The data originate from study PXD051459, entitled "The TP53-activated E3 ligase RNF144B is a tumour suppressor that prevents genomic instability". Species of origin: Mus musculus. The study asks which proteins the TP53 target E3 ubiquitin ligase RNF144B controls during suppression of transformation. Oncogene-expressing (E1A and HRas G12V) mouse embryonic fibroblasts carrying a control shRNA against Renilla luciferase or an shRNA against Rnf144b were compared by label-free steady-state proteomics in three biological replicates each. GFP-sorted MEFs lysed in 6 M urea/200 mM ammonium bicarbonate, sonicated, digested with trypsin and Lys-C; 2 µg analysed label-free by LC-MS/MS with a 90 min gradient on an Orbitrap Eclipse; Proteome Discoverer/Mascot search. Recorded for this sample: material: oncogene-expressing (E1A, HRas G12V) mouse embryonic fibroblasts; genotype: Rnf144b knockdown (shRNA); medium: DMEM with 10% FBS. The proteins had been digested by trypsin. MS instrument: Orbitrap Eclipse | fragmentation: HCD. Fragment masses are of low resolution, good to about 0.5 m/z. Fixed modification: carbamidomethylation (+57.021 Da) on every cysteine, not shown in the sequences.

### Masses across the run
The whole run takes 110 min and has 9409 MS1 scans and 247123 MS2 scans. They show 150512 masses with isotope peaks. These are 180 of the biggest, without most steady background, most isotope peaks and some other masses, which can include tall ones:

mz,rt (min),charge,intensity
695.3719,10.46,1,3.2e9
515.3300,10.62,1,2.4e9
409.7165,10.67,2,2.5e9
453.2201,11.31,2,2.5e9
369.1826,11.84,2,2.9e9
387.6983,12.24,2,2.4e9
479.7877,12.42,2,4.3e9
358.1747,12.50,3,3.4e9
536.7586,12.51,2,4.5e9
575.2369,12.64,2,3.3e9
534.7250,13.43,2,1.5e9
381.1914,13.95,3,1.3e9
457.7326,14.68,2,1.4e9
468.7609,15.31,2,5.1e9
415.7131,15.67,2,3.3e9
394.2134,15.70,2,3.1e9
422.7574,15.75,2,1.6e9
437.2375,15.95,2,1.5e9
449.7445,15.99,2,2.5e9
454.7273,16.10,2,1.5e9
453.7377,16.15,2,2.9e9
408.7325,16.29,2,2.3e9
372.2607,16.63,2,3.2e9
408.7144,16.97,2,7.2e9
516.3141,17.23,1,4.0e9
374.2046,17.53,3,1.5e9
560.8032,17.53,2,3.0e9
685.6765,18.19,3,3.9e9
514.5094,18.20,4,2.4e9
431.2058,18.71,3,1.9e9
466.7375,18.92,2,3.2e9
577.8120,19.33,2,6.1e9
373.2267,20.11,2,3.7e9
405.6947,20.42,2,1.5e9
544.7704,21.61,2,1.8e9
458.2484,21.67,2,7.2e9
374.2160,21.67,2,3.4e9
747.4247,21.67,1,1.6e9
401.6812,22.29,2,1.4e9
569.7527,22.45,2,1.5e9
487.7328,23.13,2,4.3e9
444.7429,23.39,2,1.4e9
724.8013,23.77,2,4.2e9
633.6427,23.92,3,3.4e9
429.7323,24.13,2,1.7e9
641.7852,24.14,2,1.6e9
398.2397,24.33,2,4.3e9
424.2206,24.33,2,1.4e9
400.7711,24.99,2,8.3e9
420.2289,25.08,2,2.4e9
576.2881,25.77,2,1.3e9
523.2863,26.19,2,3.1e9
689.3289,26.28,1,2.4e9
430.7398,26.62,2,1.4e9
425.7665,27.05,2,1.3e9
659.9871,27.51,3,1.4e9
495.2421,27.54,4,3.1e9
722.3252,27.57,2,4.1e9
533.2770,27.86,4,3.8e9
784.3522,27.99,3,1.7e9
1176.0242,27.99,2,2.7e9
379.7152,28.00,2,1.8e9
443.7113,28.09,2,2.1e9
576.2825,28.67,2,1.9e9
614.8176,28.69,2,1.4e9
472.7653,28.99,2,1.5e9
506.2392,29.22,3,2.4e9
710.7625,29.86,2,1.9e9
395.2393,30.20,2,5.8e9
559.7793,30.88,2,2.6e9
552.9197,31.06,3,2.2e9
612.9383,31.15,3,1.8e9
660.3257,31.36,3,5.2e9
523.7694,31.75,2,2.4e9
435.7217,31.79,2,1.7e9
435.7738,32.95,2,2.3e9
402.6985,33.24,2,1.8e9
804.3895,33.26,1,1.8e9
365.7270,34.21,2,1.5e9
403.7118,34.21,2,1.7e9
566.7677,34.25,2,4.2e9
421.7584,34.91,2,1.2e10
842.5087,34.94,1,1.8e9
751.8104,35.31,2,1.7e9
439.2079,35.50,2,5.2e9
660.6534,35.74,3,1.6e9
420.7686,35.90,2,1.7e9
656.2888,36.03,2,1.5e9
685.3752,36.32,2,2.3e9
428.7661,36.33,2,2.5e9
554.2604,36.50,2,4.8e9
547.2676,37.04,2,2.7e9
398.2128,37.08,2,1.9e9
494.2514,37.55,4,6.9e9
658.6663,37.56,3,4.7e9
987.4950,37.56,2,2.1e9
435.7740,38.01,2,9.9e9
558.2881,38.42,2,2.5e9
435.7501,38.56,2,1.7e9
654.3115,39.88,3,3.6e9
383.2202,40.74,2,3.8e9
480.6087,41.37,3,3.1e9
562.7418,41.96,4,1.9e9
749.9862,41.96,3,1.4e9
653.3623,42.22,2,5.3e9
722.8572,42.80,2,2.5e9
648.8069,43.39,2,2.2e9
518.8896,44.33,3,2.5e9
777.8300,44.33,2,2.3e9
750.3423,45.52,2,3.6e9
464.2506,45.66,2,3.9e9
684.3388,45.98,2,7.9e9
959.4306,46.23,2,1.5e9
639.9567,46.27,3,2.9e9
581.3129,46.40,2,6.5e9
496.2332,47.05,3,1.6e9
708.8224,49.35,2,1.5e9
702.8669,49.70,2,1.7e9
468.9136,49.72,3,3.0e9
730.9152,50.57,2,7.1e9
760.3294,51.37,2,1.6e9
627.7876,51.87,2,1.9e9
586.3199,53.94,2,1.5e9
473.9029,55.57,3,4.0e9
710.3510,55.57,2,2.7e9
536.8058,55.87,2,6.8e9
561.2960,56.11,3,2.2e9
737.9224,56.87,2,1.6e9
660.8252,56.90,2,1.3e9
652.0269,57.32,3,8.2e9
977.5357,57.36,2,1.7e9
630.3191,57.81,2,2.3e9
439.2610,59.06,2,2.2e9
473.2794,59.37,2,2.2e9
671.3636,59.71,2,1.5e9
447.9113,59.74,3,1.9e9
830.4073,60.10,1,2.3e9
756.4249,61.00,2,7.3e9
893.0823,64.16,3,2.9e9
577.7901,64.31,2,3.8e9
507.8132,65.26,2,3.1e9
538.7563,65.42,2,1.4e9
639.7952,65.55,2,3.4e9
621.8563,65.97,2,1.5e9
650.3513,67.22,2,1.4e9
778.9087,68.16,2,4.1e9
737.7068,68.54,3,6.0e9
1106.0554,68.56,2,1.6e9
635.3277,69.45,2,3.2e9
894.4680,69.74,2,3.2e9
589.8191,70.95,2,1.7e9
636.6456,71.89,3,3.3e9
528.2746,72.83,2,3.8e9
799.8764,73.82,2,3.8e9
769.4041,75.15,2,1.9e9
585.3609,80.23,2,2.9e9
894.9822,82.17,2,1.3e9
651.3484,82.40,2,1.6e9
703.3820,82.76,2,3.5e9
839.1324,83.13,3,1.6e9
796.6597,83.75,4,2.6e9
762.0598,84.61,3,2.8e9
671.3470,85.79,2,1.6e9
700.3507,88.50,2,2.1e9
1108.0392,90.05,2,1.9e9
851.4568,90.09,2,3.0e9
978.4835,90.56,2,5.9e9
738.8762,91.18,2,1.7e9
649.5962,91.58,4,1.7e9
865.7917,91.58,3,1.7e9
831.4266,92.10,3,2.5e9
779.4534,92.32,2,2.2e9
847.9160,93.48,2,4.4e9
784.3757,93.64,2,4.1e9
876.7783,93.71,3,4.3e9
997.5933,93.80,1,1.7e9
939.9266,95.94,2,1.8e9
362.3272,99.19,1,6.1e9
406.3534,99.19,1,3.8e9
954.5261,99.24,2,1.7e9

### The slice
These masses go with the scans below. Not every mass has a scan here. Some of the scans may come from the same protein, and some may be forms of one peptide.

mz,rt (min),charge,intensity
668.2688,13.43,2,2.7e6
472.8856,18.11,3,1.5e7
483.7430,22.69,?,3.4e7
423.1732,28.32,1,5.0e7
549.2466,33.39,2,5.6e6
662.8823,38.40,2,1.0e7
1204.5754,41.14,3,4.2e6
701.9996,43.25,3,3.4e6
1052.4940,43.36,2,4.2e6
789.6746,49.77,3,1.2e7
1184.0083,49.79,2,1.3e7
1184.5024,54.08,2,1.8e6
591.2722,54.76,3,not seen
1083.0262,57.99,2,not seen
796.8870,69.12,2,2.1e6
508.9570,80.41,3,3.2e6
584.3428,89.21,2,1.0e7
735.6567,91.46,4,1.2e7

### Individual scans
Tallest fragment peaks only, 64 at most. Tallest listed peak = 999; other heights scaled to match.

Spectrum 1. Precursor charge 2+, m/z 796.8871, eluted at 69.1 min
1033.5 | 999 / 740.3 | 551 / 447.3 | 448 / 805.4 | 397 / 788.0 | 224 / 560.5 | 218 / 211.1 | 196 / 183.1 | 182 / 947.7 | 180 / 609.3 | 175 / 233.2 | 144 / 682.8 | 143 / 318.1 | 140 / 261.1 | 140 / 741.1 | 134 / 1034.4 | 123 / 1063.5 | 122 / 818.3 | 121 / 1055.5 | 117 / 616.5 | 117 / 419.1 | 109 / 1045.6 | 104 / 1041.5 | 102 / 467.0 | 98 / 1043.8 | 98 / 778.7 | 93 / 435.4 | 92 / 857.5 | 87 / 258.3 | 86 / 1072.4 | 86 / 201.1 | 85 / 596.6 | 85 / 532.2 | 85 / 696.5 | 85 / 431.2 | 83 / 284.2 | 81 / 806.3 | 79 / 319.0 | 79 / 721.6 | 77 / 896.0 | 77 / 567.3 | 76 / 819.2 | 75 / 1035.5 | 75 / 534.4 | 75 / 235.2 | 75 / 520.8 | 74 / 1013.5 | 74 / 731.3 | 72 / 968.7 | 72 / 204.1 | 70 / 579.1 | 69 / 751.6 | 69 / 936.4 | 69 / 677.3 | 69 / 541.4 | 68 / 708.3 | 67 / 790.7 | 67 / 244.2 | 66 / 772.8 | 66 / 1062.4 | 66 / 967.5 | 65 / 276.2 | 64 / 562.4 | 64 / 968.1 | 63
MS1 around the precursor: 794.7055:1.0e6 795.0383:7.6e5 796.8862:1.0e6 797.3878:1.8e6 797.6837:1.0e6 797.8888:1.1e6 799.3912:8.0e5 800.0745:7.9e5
Assignments: 183.1 (a2) | 211.1 (b2) | 276.2 (y2) | 431.2 (b4) | 532.2 (a5) | 609.3 (y5) | 708.3 (y6) | 740.3 (y13^2) | 788.0 (prec-H2O^2) | 805.4 (y7) | 806.3 (y7 M+1) | 936.4 (y8) | 967.5 (b9-NH3) | 1013.5 (a10) | 1033.5 (y9) | 1034.4 (y9 M+1) | 1041.5 (b10)
Peptide: IPYGEPMPVGFEEK [confident, 99%]

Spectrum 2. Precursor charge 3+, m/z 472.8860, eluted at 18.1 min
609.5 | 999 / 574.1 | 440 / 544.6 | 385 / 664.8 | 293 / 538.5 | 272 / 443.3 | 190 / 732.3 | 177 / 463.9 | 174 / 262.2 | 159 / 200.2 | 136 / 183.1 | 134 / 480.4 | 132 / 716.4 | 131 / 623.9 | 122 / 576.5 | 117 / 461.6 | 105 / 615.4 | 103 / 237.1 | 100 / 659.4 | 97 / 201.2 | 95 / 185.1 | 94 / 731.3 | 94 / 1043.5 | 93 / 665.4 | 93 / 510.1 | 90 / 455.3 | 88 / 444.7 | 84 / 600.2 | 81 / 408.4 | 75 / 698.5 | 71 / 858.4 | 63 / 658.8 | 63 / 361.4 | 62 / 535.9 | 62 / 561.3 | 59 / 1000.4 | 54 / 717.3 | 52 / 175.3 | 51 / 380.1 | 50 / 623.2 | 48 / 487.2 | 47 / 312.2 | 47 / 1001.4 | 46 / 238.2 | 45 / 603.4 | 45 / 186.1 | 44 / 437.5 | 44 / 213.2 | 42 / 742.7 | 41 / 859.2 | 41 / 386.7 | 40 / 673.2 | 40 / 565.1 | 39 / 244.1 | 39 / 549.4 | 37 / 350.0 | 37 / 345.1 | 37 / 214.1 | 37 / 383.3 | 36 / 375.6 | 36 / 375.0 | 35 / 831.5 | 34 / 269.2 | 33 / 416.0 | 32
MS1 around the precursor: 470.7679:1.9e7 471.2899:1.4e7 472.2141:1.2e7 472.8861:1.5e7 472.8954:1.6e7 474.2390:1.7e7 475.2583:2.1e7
Assignments: 262.2 (y2) | 408.4 (b9^2) | 487.2 (y5) | 659.4 (y7) | 665.4 (y14^2) | 716.4 (y8) | 717.3 (y8 M+1)
Peptide: SSGSREPGGDAPGSR [probable, 90%]

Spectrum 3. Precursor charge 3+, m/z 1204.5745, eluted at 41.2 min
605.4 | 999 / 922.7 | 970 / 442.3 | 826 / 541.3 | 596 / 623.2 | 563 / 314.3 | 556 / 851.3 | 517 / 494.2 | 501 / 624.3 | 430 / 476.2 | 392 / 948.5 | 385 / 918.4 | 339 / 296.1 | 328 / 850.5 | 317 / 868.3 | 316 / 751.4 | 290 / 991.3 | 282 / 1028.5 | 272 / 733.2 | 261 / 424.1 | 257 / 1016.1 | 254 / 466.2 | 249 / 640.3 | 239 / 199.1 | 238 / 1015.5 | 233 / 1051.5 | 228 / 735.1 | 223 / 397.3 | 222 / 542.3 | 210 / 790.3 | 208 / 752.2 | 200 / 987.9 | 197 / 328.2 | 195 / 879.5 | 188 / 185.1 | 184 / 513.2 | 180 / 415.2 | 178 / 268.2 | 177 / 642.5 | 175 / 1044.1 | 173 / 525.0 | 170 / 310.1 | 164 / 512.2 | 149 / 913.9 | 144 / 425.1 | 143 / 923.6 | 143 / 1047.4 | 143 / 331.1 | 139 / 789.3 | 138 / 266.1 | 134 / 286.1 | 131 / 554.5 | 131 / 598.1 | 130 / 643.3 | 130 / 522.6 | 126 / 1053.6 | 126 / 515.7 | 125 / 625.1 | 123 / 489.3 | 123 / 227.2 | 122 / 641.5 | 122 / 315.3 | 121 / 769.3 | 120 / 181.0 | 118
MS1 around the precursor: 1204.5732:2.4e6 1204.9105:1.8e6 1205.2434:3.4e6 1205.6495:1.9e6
Assignments: 199.1 (a2) | 227.2 (b2) | 310.1 (b3-H2O) | 328.2 (b3) | 494.2 (b5-H2O) | 512.2 (b5) | 623.2 (b6-H2O) | 769.3 (b7) | 789.3 (y6) | 850.5 (b8-H2O) | 851.3 (b8-NH3) | 868.3 (b8) | 918.4 (y7) | 922.7 (y15^2) | 948.5 (y27^3) | 1015.5 (y17^2) | 1047.4 (y8)
Peptide: EPTPSEQVGPEGSGSAAGESRPILTEEERQEQTK via the M+1 peak [likely, 75%]

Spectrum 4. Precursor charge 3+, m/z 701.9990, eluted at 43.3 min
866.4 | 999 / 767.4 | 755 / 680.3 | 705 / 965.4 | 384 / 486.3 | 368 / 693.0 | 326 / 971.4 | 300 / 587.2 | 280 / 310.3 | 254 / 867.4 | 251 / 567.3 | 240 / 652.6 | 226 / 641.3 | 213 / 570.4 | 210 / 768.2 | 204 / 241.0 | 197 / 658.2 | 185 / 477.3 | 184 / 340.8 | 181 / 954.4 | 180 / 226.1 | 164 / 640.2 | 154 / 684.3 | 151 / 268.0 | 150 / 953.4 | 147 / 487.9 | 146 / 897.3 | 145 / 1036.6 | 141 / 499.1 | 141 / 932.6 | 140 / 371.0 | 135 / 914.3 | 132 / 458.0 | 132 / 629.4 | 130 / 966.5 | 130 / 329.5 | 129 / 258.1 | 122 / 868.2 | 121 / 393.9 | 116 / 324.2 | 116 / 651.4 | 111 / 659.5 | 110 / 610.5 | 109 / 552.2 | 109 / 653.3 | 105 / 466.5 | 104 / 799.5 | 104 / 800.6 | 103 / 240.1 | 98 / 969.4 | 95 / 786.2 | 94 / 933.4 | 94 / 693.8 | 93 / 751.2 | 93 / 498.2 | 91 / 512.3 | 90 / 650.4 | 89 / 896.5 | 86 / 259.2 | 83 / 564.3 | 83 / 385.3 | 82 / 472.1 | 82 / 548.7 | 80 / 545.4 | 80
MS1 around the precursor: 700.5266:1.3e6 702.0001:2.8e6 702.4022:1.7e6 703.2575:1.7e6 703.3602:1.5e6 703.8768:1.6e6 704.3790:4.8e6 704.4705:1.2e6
Assignments: 240.1 (b2-H2O) | 241.0 (b2-NH3) | 258.1 (b2) | 310.3 (y2) | 340.8 (y6^2) | 486.3 (b9^2) | 498.2 (b4-H2O) | 512.3 (y4) | 567.3 (y11^2) | 570.4 (b11^2) | 587.2 (b5) | 641.3 (b6-NH3) | 658.2 (b6) | 680.3 (y6) | 767.4 (y7) | 786.2 (b7) | 866.4 (y8) | 867.4 (y8 M+1) | 897.3 (b8-NH3) | 914.3 (b8) | 954.4 (b9-NH3) | 965.4 (y9) | 966.5 (y9 M+1) | 971.4 (b9) | 1036.6 (y10)
Peptide: QEEEAAQQGPAVVSPASDYK [confident, 99%]

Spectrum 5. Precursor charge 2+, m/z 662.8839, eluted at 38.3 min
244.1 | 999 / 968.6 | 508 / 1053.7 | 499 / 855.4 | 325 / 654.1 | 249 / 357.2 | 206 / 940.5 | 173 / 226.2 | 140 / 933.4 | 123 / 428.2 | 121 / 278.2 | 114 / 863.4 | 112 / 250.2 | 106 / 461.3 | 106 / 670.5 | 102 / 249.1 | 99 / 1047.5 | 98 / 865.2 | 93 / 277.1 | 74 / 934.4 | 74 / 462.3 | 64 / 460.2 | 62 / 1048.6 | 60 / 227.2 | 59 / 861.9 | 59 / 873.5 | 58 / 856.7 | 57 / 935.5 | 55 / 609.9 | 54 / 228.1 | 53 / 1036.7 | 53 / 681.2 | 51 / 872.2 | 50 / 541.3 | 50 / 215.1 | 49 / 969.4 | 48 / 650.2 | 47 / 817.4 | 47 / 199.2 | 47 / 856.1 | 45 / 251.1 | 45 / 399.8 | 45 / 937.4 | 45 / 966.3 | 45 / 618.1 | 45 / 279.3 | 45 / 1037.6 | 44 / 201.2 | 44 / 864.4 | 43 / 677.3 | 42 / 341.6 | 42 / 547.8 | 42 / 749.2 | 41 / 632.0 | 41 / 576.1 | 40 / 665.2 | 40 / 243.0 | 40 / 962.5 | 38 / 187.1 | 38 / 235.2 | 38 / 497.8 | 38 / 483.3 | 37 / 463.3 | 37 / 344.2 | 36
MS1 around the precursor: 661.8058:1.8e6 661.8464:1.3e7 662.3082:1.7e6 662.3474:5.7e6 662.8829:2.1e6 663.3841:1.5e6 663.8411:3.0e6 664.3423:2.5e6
Assignments: 226.2 (y2-H2O) | 244.1 (y2) | 357.2 (b3 or y3) | 428.2 (b4) | 541.3 (b5) | 654.1 (prec-H2O^2) | 670.5 (b6) | 855.4 (b8) | 940.5 (a9) | 968.6 (y9) | 969.4 (y9 M+1)
Peptide: RAEALEQGILPK [confident, 99%]

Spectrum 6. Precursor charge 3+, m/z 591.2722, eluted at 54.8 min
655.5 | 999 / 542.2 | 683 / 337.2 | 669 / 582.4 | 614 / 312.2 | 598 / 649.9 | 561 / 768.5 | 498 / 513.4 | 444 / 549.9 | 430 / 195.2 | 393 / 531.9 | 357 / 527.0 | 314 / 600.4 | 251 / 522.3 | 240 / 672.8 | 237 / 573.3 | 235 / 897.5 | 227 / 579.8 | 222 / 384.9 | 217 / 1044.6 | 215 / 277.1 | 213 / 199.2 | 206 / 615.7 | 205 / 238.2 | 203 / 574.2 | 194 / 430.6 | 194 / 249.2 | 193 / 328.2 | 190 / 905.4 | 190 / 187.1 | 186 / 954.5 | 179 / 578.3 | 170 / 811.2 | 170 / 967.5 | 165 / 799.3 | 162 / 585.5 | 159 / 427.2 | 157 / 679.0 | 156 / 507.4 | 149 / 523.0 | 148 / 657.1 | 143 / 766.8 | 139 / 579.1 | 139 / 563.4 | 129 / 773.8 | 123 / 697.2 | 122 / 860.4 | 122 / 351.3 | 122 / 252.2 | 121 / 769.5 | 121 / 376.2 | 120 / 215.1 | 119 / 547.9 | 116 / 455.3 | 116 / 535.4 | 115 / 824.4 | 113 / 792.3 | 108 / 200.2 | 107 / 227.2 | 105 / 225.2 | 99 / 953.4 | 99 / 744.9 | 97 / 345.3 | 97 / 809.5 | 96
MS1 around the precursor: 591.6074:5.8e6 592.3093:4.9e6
Assignments: 312.2 (y2) | 384.9 (y8^2) | 513.4 (y11^2) | 542.2 (y12^2) | 585.5 (prec-H2O^3) | 768.5 (y8) | 769.5 (y8 M+1) | 799.3 (b18^2) | 954.5 (y10)
Peptide: [+42.0106]-M[+15.9949]AEASAAGADAGSAVAAHR [confident, 99%]

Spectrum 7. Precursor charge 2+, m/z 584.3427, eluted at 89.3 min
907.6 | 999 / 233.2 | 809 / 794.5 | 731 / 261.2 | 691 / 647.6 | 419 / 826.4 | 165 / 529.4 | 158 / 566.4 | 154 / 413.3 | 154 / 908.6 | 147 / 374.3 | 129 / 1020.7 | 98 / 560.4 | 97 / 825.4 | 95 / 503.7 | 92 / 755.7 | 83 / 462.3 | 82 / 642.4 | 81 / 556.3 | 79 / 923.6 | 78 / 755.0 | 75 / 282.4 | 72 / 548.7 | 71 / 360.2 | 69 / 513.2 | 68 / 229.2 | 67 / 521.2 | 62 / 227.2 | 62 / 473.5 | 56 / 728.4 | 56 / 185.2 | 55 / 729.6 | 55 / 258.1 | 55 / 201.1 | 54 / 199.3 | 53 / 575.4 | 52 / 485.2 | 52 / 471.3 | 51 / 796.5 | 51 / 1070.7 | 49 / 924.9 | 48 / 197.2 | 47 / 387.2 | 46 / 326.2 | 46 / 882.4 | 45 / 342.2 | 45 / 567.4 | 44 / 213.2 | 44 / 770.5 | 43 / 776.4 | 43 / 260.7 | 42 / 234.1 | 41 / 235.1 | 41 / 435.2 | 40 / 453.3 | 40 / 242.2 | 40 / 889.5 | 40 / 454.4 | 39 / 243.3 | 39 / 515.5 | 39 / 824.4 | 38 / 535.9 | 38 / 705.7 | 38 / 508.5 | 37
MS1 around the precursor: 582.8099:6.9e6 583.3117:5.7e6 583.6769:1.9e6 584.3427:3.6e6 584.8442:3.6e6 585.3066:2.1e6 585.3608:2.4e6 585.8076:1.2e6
Assignments: 233.2 (a2) | 261.2 (y2 or b2) | 342.2 (y3-H2O) | 360.2 (y3) | 374.3 (b3) | 560.4 (y5) | 575.4 (prec-H2O^2) | 647.6 (y6) | 776.4 (y7-H2O) | 794.5 (y7) | 907.6 (y8) | 908.6 (y8 M+1) | 1020.7 (y9)
Peptide: FLLFSSLVNK [confident, 99%]

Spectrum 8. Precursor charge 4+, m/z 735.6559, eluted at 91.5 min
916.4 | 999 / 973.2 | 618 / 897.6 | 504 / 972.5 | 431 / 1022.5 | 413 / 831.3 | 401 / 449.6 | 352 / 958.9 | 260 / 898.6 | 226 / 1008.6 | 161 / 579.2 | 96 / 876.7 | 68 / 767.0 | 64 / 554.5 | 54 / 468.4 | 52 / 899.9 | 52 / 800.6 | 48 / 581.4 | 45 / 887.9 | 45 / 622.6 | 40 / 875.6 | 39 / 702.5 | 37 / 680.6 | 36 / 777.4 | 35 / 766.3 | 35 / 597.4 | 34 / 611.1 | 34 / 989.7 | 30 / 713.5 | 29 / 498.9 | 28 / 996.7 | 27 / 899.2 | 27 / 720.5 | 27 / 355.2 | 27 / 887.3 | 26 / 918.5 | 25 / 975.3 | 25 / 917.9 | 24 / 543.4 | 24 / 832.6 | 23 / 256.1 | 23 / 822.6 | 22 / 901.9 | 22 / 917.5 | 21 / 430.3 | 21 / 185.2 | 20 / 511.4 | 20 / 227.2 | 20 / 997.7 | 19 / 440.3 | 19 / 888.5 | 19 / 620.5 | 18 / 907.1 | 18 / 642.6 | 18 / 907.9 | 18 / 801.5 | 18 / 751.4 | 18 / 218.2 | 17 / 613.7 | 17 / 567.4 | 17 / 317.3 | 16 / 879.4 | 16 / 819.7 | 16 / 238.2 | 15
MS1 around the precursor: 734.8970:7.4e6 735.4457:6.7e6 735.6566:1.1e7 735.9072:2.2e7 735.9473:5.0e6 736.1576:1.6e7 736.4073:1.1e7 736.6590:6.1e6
Assignments: 430.3 (y4) | 449.6 (y9^2) | 498.9 (y10^2) | 543.4 (y5) | 597.4 (b10^2) | 702.5 (b12^2) | 713.5 (y7) | 766.3 (b13^2) | 777.4 (b7) | 800.6 (y8) | 801.5 (y8 M+1) | 831.3 (b14^2) | 897.6 (y9) | 898.6 (y9 M+1) | 916.4 (b16^2) | 972.5 (b17^2) | 996.7 (y10) | 997.7 (y10 M+1) | 1008.6 (y19-NH3^2) | 1022.5 (b18^2)
Peptide: RAFSEADMERPLQELGLVPSAVLIVAK [confident, 99%]

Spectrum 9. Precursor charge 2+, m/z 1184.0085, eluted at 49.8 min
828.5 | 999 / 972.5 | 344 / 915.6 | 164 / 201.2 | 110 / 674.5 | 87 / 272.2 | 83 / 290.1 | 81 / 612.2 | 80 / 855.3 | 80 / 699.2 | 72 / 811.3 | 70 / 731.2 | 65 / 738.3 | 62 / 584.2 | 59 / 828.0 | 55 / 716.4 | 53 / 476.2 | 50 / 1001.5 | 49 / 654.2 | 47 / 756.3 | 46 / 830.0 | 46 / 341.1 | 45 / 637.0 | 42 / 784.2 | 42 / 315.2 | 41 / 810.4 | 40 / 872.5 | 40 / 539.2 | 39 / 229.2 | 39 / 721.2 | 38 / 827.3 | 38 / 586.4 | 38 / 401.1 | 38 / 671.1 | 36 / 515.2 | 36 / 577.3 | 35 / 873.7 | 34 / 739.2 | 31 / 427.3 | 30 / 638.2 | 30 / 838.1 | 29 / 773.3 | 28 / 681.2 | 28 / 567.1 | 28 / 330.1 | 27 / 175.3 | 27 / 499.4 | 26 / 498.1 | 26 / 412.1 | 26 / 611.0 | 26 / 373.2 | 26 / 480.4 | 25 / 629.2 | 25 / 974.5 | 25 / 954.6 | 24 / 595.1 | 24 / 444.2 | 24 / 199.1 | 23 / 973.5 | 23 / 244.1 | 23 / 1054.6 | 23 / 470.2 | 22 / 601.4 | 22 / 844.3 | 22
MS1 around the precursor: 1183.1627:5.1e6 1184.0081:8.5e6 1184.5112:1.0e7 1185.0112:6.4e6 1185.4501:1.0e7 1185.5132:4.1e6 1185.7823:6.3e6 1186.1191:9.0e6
Assignments: 175.3 (y1) | 201.2 (b2) | 244.1 (a3) | 272.2 (b3) | 290.1 (y2) | 373.2 (a4) | 401.1 (b4) | 476.2 (y3) | 498.1 (b5-NH3) | 515.2 (b5) | 577.3 (y4) | 601.4 (a6) | 612.2 (b6-NH3) | 629.2 (b6) | 674.5 (y5) | 699.2 (b7-NH3) | 716.4 (b7) | 731.2 (y6) | 756.3 (b8-NH3) | 773.3 (b8) | 828.5 (y7) | 844.3 (a9) | 855.3 (b9-NH3) | 872.5 (b9) | 915.6 (y8) | 954.6 (y9-H2O) | 972.5 (y9) | 1001.5 (b10)
Peptide: AEAENNSGVESSGYGSPGPTWDR [confident, 99%]

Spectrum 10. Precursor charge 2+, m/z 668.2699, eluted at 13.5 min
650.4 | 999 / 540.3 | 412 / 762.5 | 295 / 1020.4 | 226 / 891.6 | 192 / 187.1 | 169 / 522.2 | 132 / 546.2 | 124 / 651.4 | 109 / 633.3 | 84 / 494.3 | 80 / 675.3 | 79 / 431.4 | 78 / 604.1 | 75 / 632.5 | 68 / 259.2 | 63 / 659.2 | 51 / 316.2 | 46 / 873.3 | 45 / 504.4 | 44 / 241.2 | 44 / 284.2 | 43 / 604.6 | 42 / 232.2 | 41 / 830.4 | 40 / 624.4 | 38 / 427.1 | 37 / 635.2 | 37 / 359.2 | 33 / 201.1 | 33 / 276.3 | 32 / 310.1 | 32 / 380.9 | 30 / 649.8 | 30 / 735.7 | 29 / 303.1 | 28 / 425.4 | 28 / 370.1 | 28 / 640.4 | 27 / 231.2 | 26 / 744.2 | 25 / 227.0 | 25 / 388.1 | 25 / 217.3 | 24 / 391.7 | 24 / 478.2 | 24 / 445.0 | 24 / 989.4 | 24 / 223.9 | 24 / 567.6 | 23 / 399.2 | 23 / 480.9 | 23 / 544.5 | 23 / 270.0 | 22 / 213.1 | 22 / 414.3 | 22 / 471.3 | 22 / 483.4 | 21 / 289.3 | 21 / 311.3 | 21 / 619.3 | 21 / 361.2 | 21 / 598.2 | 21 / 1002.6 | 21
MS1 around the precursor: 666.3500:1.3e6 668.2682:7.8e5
Assignments: 187.1 (b2) | 232.2 (y2) | 303.1 (y3) | 316.2 (b3) | 414.3 (y4-NH3) | 431.4 (y4) | 546.2 (y5 or a5) | 633.3 (a6) | 675.3 (y6) | 762.5 (y7) | 891.6 (y8) | 1020.4 (y9)
Peptide: DAEEESEDQAGR [confident, 99%]

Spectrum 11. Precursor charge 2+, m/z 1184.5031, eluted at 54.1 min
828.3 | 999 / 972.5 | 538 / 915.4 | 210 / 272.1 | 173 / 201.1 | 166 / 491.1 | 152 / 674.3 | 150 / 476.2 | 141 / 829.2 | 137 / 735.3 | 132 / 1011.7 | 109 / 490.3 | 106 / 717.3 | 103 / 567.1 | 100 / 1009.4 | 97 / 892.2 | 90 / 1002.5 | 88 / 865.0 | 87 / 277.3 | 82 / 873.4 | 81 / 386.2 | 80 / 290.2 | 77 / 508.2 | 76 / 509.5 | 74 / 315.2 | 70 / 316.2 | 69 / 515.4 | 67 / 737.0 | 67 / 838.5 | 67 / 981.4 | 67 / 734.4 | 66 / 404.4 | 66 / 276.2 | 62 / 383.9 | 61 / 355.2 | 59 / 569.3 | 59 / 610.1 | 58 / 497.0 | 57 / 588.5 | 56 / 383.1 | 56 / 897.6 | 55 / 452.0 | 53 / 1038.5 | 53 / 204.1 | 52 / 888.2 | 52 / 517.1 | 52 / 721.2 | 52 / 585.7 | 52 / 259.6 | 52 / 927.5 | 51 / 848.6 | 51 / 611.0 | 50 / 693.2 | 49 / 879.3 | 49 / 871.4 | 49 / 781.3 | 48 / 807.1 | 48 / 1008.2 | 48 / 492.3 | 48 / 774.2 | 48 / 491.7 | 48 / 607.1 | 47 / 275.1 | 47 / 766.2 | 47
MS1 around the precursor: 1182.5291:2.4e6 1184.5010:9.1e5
Relative to scan 9, this peptide measures about 0.99 Da heavier. Shared peaks include scan 9's b3, b5, y2, y3, y5, y7, y8 and y9.
Assignments: 201.1 (b2) | 272.1 (b3) | 290.2 (y2) | 383.1 (b4-H2O) | 476.2 (y3) | 515.4 (b5) | 674.3 (y5) | 717.3 (b7) | 774.2 (b8) | 828.3 (y7) | 829.2 (y7 M+1) | 873.4 (b9) | 915.4 (y8) | 972.5 (y9) | 1002.5 (b10)
Peptide: AEAENN[+0.9840]SGVESSGYGSPGPTWDR [likely, 75%] or AEAEN[+0.9840]NSGVESSGYGSPGPTWDR [unlikely, 20%]

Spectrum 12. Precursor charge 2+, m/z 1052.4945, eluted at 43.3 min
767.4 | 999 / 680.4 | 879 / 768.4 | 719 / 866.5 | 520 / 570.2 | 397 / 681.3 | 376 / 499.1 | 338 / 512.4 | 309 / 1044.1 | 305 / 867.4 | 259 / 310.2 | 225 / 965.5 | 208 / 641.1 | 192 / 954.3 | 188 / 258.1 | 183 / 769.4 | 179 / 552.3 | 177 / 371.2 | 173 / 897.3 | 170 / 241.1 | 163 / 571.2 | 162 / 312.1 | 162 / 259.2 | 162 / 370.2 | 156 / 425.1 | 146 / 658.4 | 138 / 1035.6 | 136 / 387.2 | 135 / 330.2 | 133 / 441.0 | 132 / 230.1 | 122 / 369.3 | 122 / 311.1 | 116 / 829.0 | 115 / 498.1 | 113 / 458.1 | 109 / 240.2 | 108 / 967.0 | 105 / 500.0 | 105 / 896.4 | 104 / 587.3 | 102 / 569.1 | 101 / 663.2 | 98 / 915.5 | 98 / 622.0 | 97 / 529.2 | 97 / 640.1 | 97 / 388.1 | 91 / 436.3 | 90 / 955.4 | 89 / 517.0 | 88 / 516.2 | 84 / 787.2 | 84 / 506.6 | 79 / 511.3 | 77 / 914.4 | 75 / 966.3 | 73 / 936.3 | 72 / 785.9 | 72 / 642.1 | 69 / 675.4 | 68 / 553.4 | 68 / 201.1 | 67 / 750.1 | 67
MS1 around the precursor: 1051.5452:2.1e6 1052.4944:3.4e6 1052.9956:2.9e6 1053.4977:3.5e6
The same neutral mass as scan 4, in a different charge state and at about the same time. Recurring here: scan 4's b6, b8, y2, y4, y6, y7, y8 and y9.
Assignments: 230.1 (a2) | 241.1 (b2-NH3) | 258.1 (b2) | 310.2 (y2) | 370.2 (b3-NH3) | 387.2 (b3) | 425.1 (y3) | 512.4 (y4) | 516.2 (b4) | 570.2 (b5-NH3) | 571.2 (b5-NH3 M+1) | 587.3 (b5) | 658.4 (b6) | 680.4 (y6) | 681.3 (y6 M+1) | 767.4 (y7) | 785.9 (y16-H2O^2) | 866.5 (y8) | 867.4 (y8 M+1) | 896.4 (b8-H2O) | 897.3 (b8-NH3) | 914.4 (b8) | 965.5 (y9) | 966.3 (y9 M+1)
Peptide: QEEEAAQQGPAVVSPASDYK [confident, 99%]

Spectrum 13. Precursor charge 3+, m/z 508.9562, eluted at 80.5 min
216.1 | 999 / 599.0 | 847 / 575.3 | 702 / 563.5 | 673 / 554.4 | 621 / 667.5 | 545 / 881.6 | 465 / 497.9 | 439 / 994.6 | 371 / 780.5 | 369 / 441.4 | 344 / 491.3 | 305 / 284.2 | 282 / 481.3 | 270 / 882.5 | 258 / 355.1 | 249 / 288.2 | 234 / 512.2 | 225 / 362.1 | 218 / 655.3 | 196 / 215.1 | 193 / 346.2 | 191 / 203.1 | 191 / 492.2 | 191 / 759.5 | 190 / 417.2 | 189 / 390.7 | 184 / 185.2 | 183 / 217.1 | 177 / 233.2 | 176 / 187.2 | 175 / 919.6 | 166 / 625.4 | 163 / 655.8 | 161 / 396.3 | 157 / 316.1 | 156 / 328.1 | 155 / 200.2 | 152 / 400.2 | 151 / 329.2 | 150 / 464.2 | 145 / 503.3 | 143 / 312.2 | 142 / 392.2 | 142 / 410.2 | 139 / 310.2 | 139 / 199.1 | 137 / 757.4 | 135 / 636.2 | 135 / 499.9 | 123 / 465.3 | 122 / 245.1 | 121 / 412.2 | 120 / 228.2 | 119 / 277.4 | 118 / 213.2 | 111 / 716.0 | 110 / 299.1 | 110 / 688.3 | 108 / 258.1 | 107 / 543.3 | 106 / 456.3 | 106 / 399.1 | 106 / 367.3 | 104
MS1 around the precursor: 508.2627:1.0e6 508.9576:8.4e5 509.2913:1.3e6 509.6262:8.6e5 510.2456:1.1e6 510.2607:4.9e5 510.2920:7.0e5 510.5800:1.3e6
Assignments: 199.1 (b2-NH3) | 216.1 (b2) | 288.2 (y2) | 312.2 (b3-NH3) | 390.7 (y6^2) | 417.2 (y3) | 441.4 (y7^2) | 497.9 (y8^2) | 554.4 (y4) | 563.5 (y9^2) | 599.0 (y10^2) | 655.8 (y11^2) | 667.5 (y5) | 780.5 (y6) | 881.6 (y7) | 882.5 (y7 M+1) | 994.6 (y8)
Peptide: TNIAMLTILHEIR [confident, 99%]

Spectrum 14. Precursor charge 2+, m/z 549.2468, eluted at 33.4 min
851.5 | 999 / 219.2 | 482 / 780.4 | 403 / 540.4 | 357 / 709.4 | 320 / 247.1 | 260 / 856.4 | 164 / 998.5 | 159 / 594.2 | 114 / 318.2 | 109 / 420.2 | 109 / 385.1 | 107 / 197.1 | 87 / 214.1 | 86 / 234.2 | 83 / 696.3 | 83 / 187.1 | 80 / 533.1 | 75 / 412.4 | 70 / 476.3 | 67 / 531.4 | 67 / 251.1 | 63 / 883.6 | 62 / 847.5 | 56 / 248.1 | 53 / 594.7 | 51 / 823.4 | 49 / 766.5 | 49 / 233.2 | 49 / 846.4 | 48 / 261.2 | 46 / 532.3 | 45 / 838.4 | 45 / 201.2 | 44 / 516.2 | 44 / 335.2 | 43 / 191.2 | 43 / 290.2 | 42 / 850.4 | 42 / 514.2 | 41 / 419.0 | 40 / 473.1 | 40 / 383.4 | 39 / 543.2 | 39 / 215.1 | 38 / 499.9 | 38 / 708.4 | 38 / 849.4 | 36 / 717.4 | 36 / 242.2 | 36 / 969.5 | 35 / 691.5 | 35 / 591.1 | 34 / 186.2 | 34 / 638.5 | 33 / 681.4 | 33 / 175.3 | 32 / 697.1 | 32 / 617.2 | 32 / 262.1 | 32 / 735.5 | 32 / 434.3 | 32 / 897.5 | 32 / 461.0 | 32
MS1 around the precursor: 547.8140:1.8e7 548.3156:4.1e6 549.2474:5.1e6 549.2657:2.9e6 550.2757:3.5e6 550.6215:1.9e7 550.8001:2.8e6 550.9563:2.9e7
Assignments: 175.3 (y1) | 219.2 (a2) | 247.1 (b2) | 290.2 (a3) | 318.2 (b3) | 335.2 (y2) | 434.3 (y3) | 540.4 (prec-H2O^2) | 594.2 (y4) | 709.4 (y5) | 780.4 (y6) | 851.5 (y7) | 998.5 (y8)
Peptide: VFAADCVCR [confident, 99%]

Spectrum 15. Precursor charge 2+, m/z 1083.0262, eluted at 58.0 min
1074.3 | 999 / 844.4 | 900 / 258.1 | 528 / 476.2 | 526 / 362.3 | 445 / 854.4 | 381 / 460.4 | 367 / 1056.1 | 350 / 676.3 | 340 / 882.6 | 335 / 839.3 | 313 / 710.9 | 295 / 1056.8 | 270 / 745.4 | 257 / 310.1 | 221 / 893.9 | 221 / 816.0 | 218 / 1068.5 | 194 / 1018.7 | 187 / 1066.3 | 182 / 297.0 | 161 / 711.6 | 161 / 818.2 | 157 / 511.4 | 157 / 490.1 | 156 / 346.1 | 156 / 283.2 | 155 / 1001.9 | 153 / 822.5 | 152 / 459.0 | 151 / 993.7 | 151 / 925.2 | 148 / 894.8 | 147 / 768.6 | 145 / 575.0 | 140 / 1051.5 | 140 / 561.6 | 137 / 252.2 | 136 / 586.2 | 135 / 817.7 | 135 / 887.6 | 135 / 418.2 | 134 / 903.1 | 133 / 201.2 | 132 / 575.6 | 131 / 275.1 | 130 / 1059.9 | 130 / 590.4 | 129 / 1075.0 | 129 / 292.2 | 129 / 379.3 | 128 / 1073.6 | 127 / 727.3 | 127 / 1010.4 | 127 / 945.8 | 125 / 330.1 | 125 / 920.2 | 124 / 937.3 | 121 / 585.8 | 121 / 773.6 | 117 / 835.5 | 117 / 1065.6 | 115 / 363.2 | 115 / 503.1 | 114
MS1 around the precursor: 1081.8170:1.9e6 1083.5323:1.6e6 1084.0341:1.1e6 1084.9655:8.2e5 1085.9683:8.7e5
Assignments: 275.1 (y2) | 292.2 (b3) | 362.3 (y3) | 363.2 (y3 M+1) | 379.3 (b4) | 460.4 (b5-H2O) | 476.2 (y4) | 676.3 (y6) | 710.9 (y12^2) | 727.3 (b8-H2O) | 745.4 (b8) | 816.0 (y14^2) | 822.5 (y7-NH3) | 839.3 (y7) | 844.4 (y15^2) | 854.4 (a9) | 882.6 (b9) | 1074.3 (prec-H2O^2)
Peptide: GAYSVGPLHSDLEYTVNSQK [confident, 99%]

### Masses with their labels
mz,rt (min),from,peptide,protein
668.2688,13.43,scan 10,DAEEESEDQAGR,Dhx38
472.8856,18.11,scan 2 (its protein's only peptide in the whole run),SSGSREPGGDAPGSR,Uncharacterized protein (Q3UR58) (rests on one peptide)
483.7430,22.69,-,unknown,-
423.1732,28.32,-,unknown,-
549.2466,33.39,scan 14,VFAADCVCR,Heatr5a
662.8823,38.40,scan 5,RAEALEQGILPK,Cdk7
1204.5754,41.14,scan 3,EPTPSEQVGPEGSGSAAGESRPILTEEERQEQTK via the M+1 peak (uncertain),"Ubxn1, if the peptide is right"
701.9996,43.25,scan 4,QEEEAAQQGPAVVSPASDYK,Spag7
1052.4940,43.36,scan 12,QEEEAAQQGPAVVSPASDYK,Spag7
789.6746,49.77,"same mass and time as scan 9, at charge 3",AEAENNSGVESSGYGSPGPTWDR,a variant or close relative of Dhx9
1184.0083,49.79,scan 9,AEAENNSGVESSGYGSPGPTWDR,a variant or close relative of Dhx9
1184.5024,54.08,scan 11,AEAENN[+0.9840]SGVESSGYGSPGPTWDR (site uncertain),a variant or close relative of Dhx9
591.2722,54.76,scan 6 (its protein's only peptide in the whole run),[+42.0106]-M[+15.9949]AEASAAGADAGSAVAAHR,Rnf115 (rests on one peptide)
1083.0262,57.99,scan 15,GAYSVGPLHSDLEYTVNSQK,Nomo1
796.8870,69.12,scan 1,IPYGEPMPVGFEEK,Ascc3
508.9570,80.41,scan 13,TNIAMLTILHEIR,Ascc3
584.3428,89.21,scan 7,FLLFSSLVNK,Nomo1
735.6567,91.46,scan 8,RAFSEADMERPLQELGLVPSAVLIVAK,Ubxn1

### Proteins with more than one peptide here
- Scans 1 and 13: 2 peptides of Activating signal cointegrator 1 complex subunit 3 (Ascc3, E9PZJ8). These scans cover residues 444-457 and 507-519 of its 2198 residues.
- Scans 7 and 15: 2 peptides of BOS complex subunit NOMO1 (Nomo1, Q6GQT9). These scans cover residues 227-236 and 828-847 of its 1214 residues.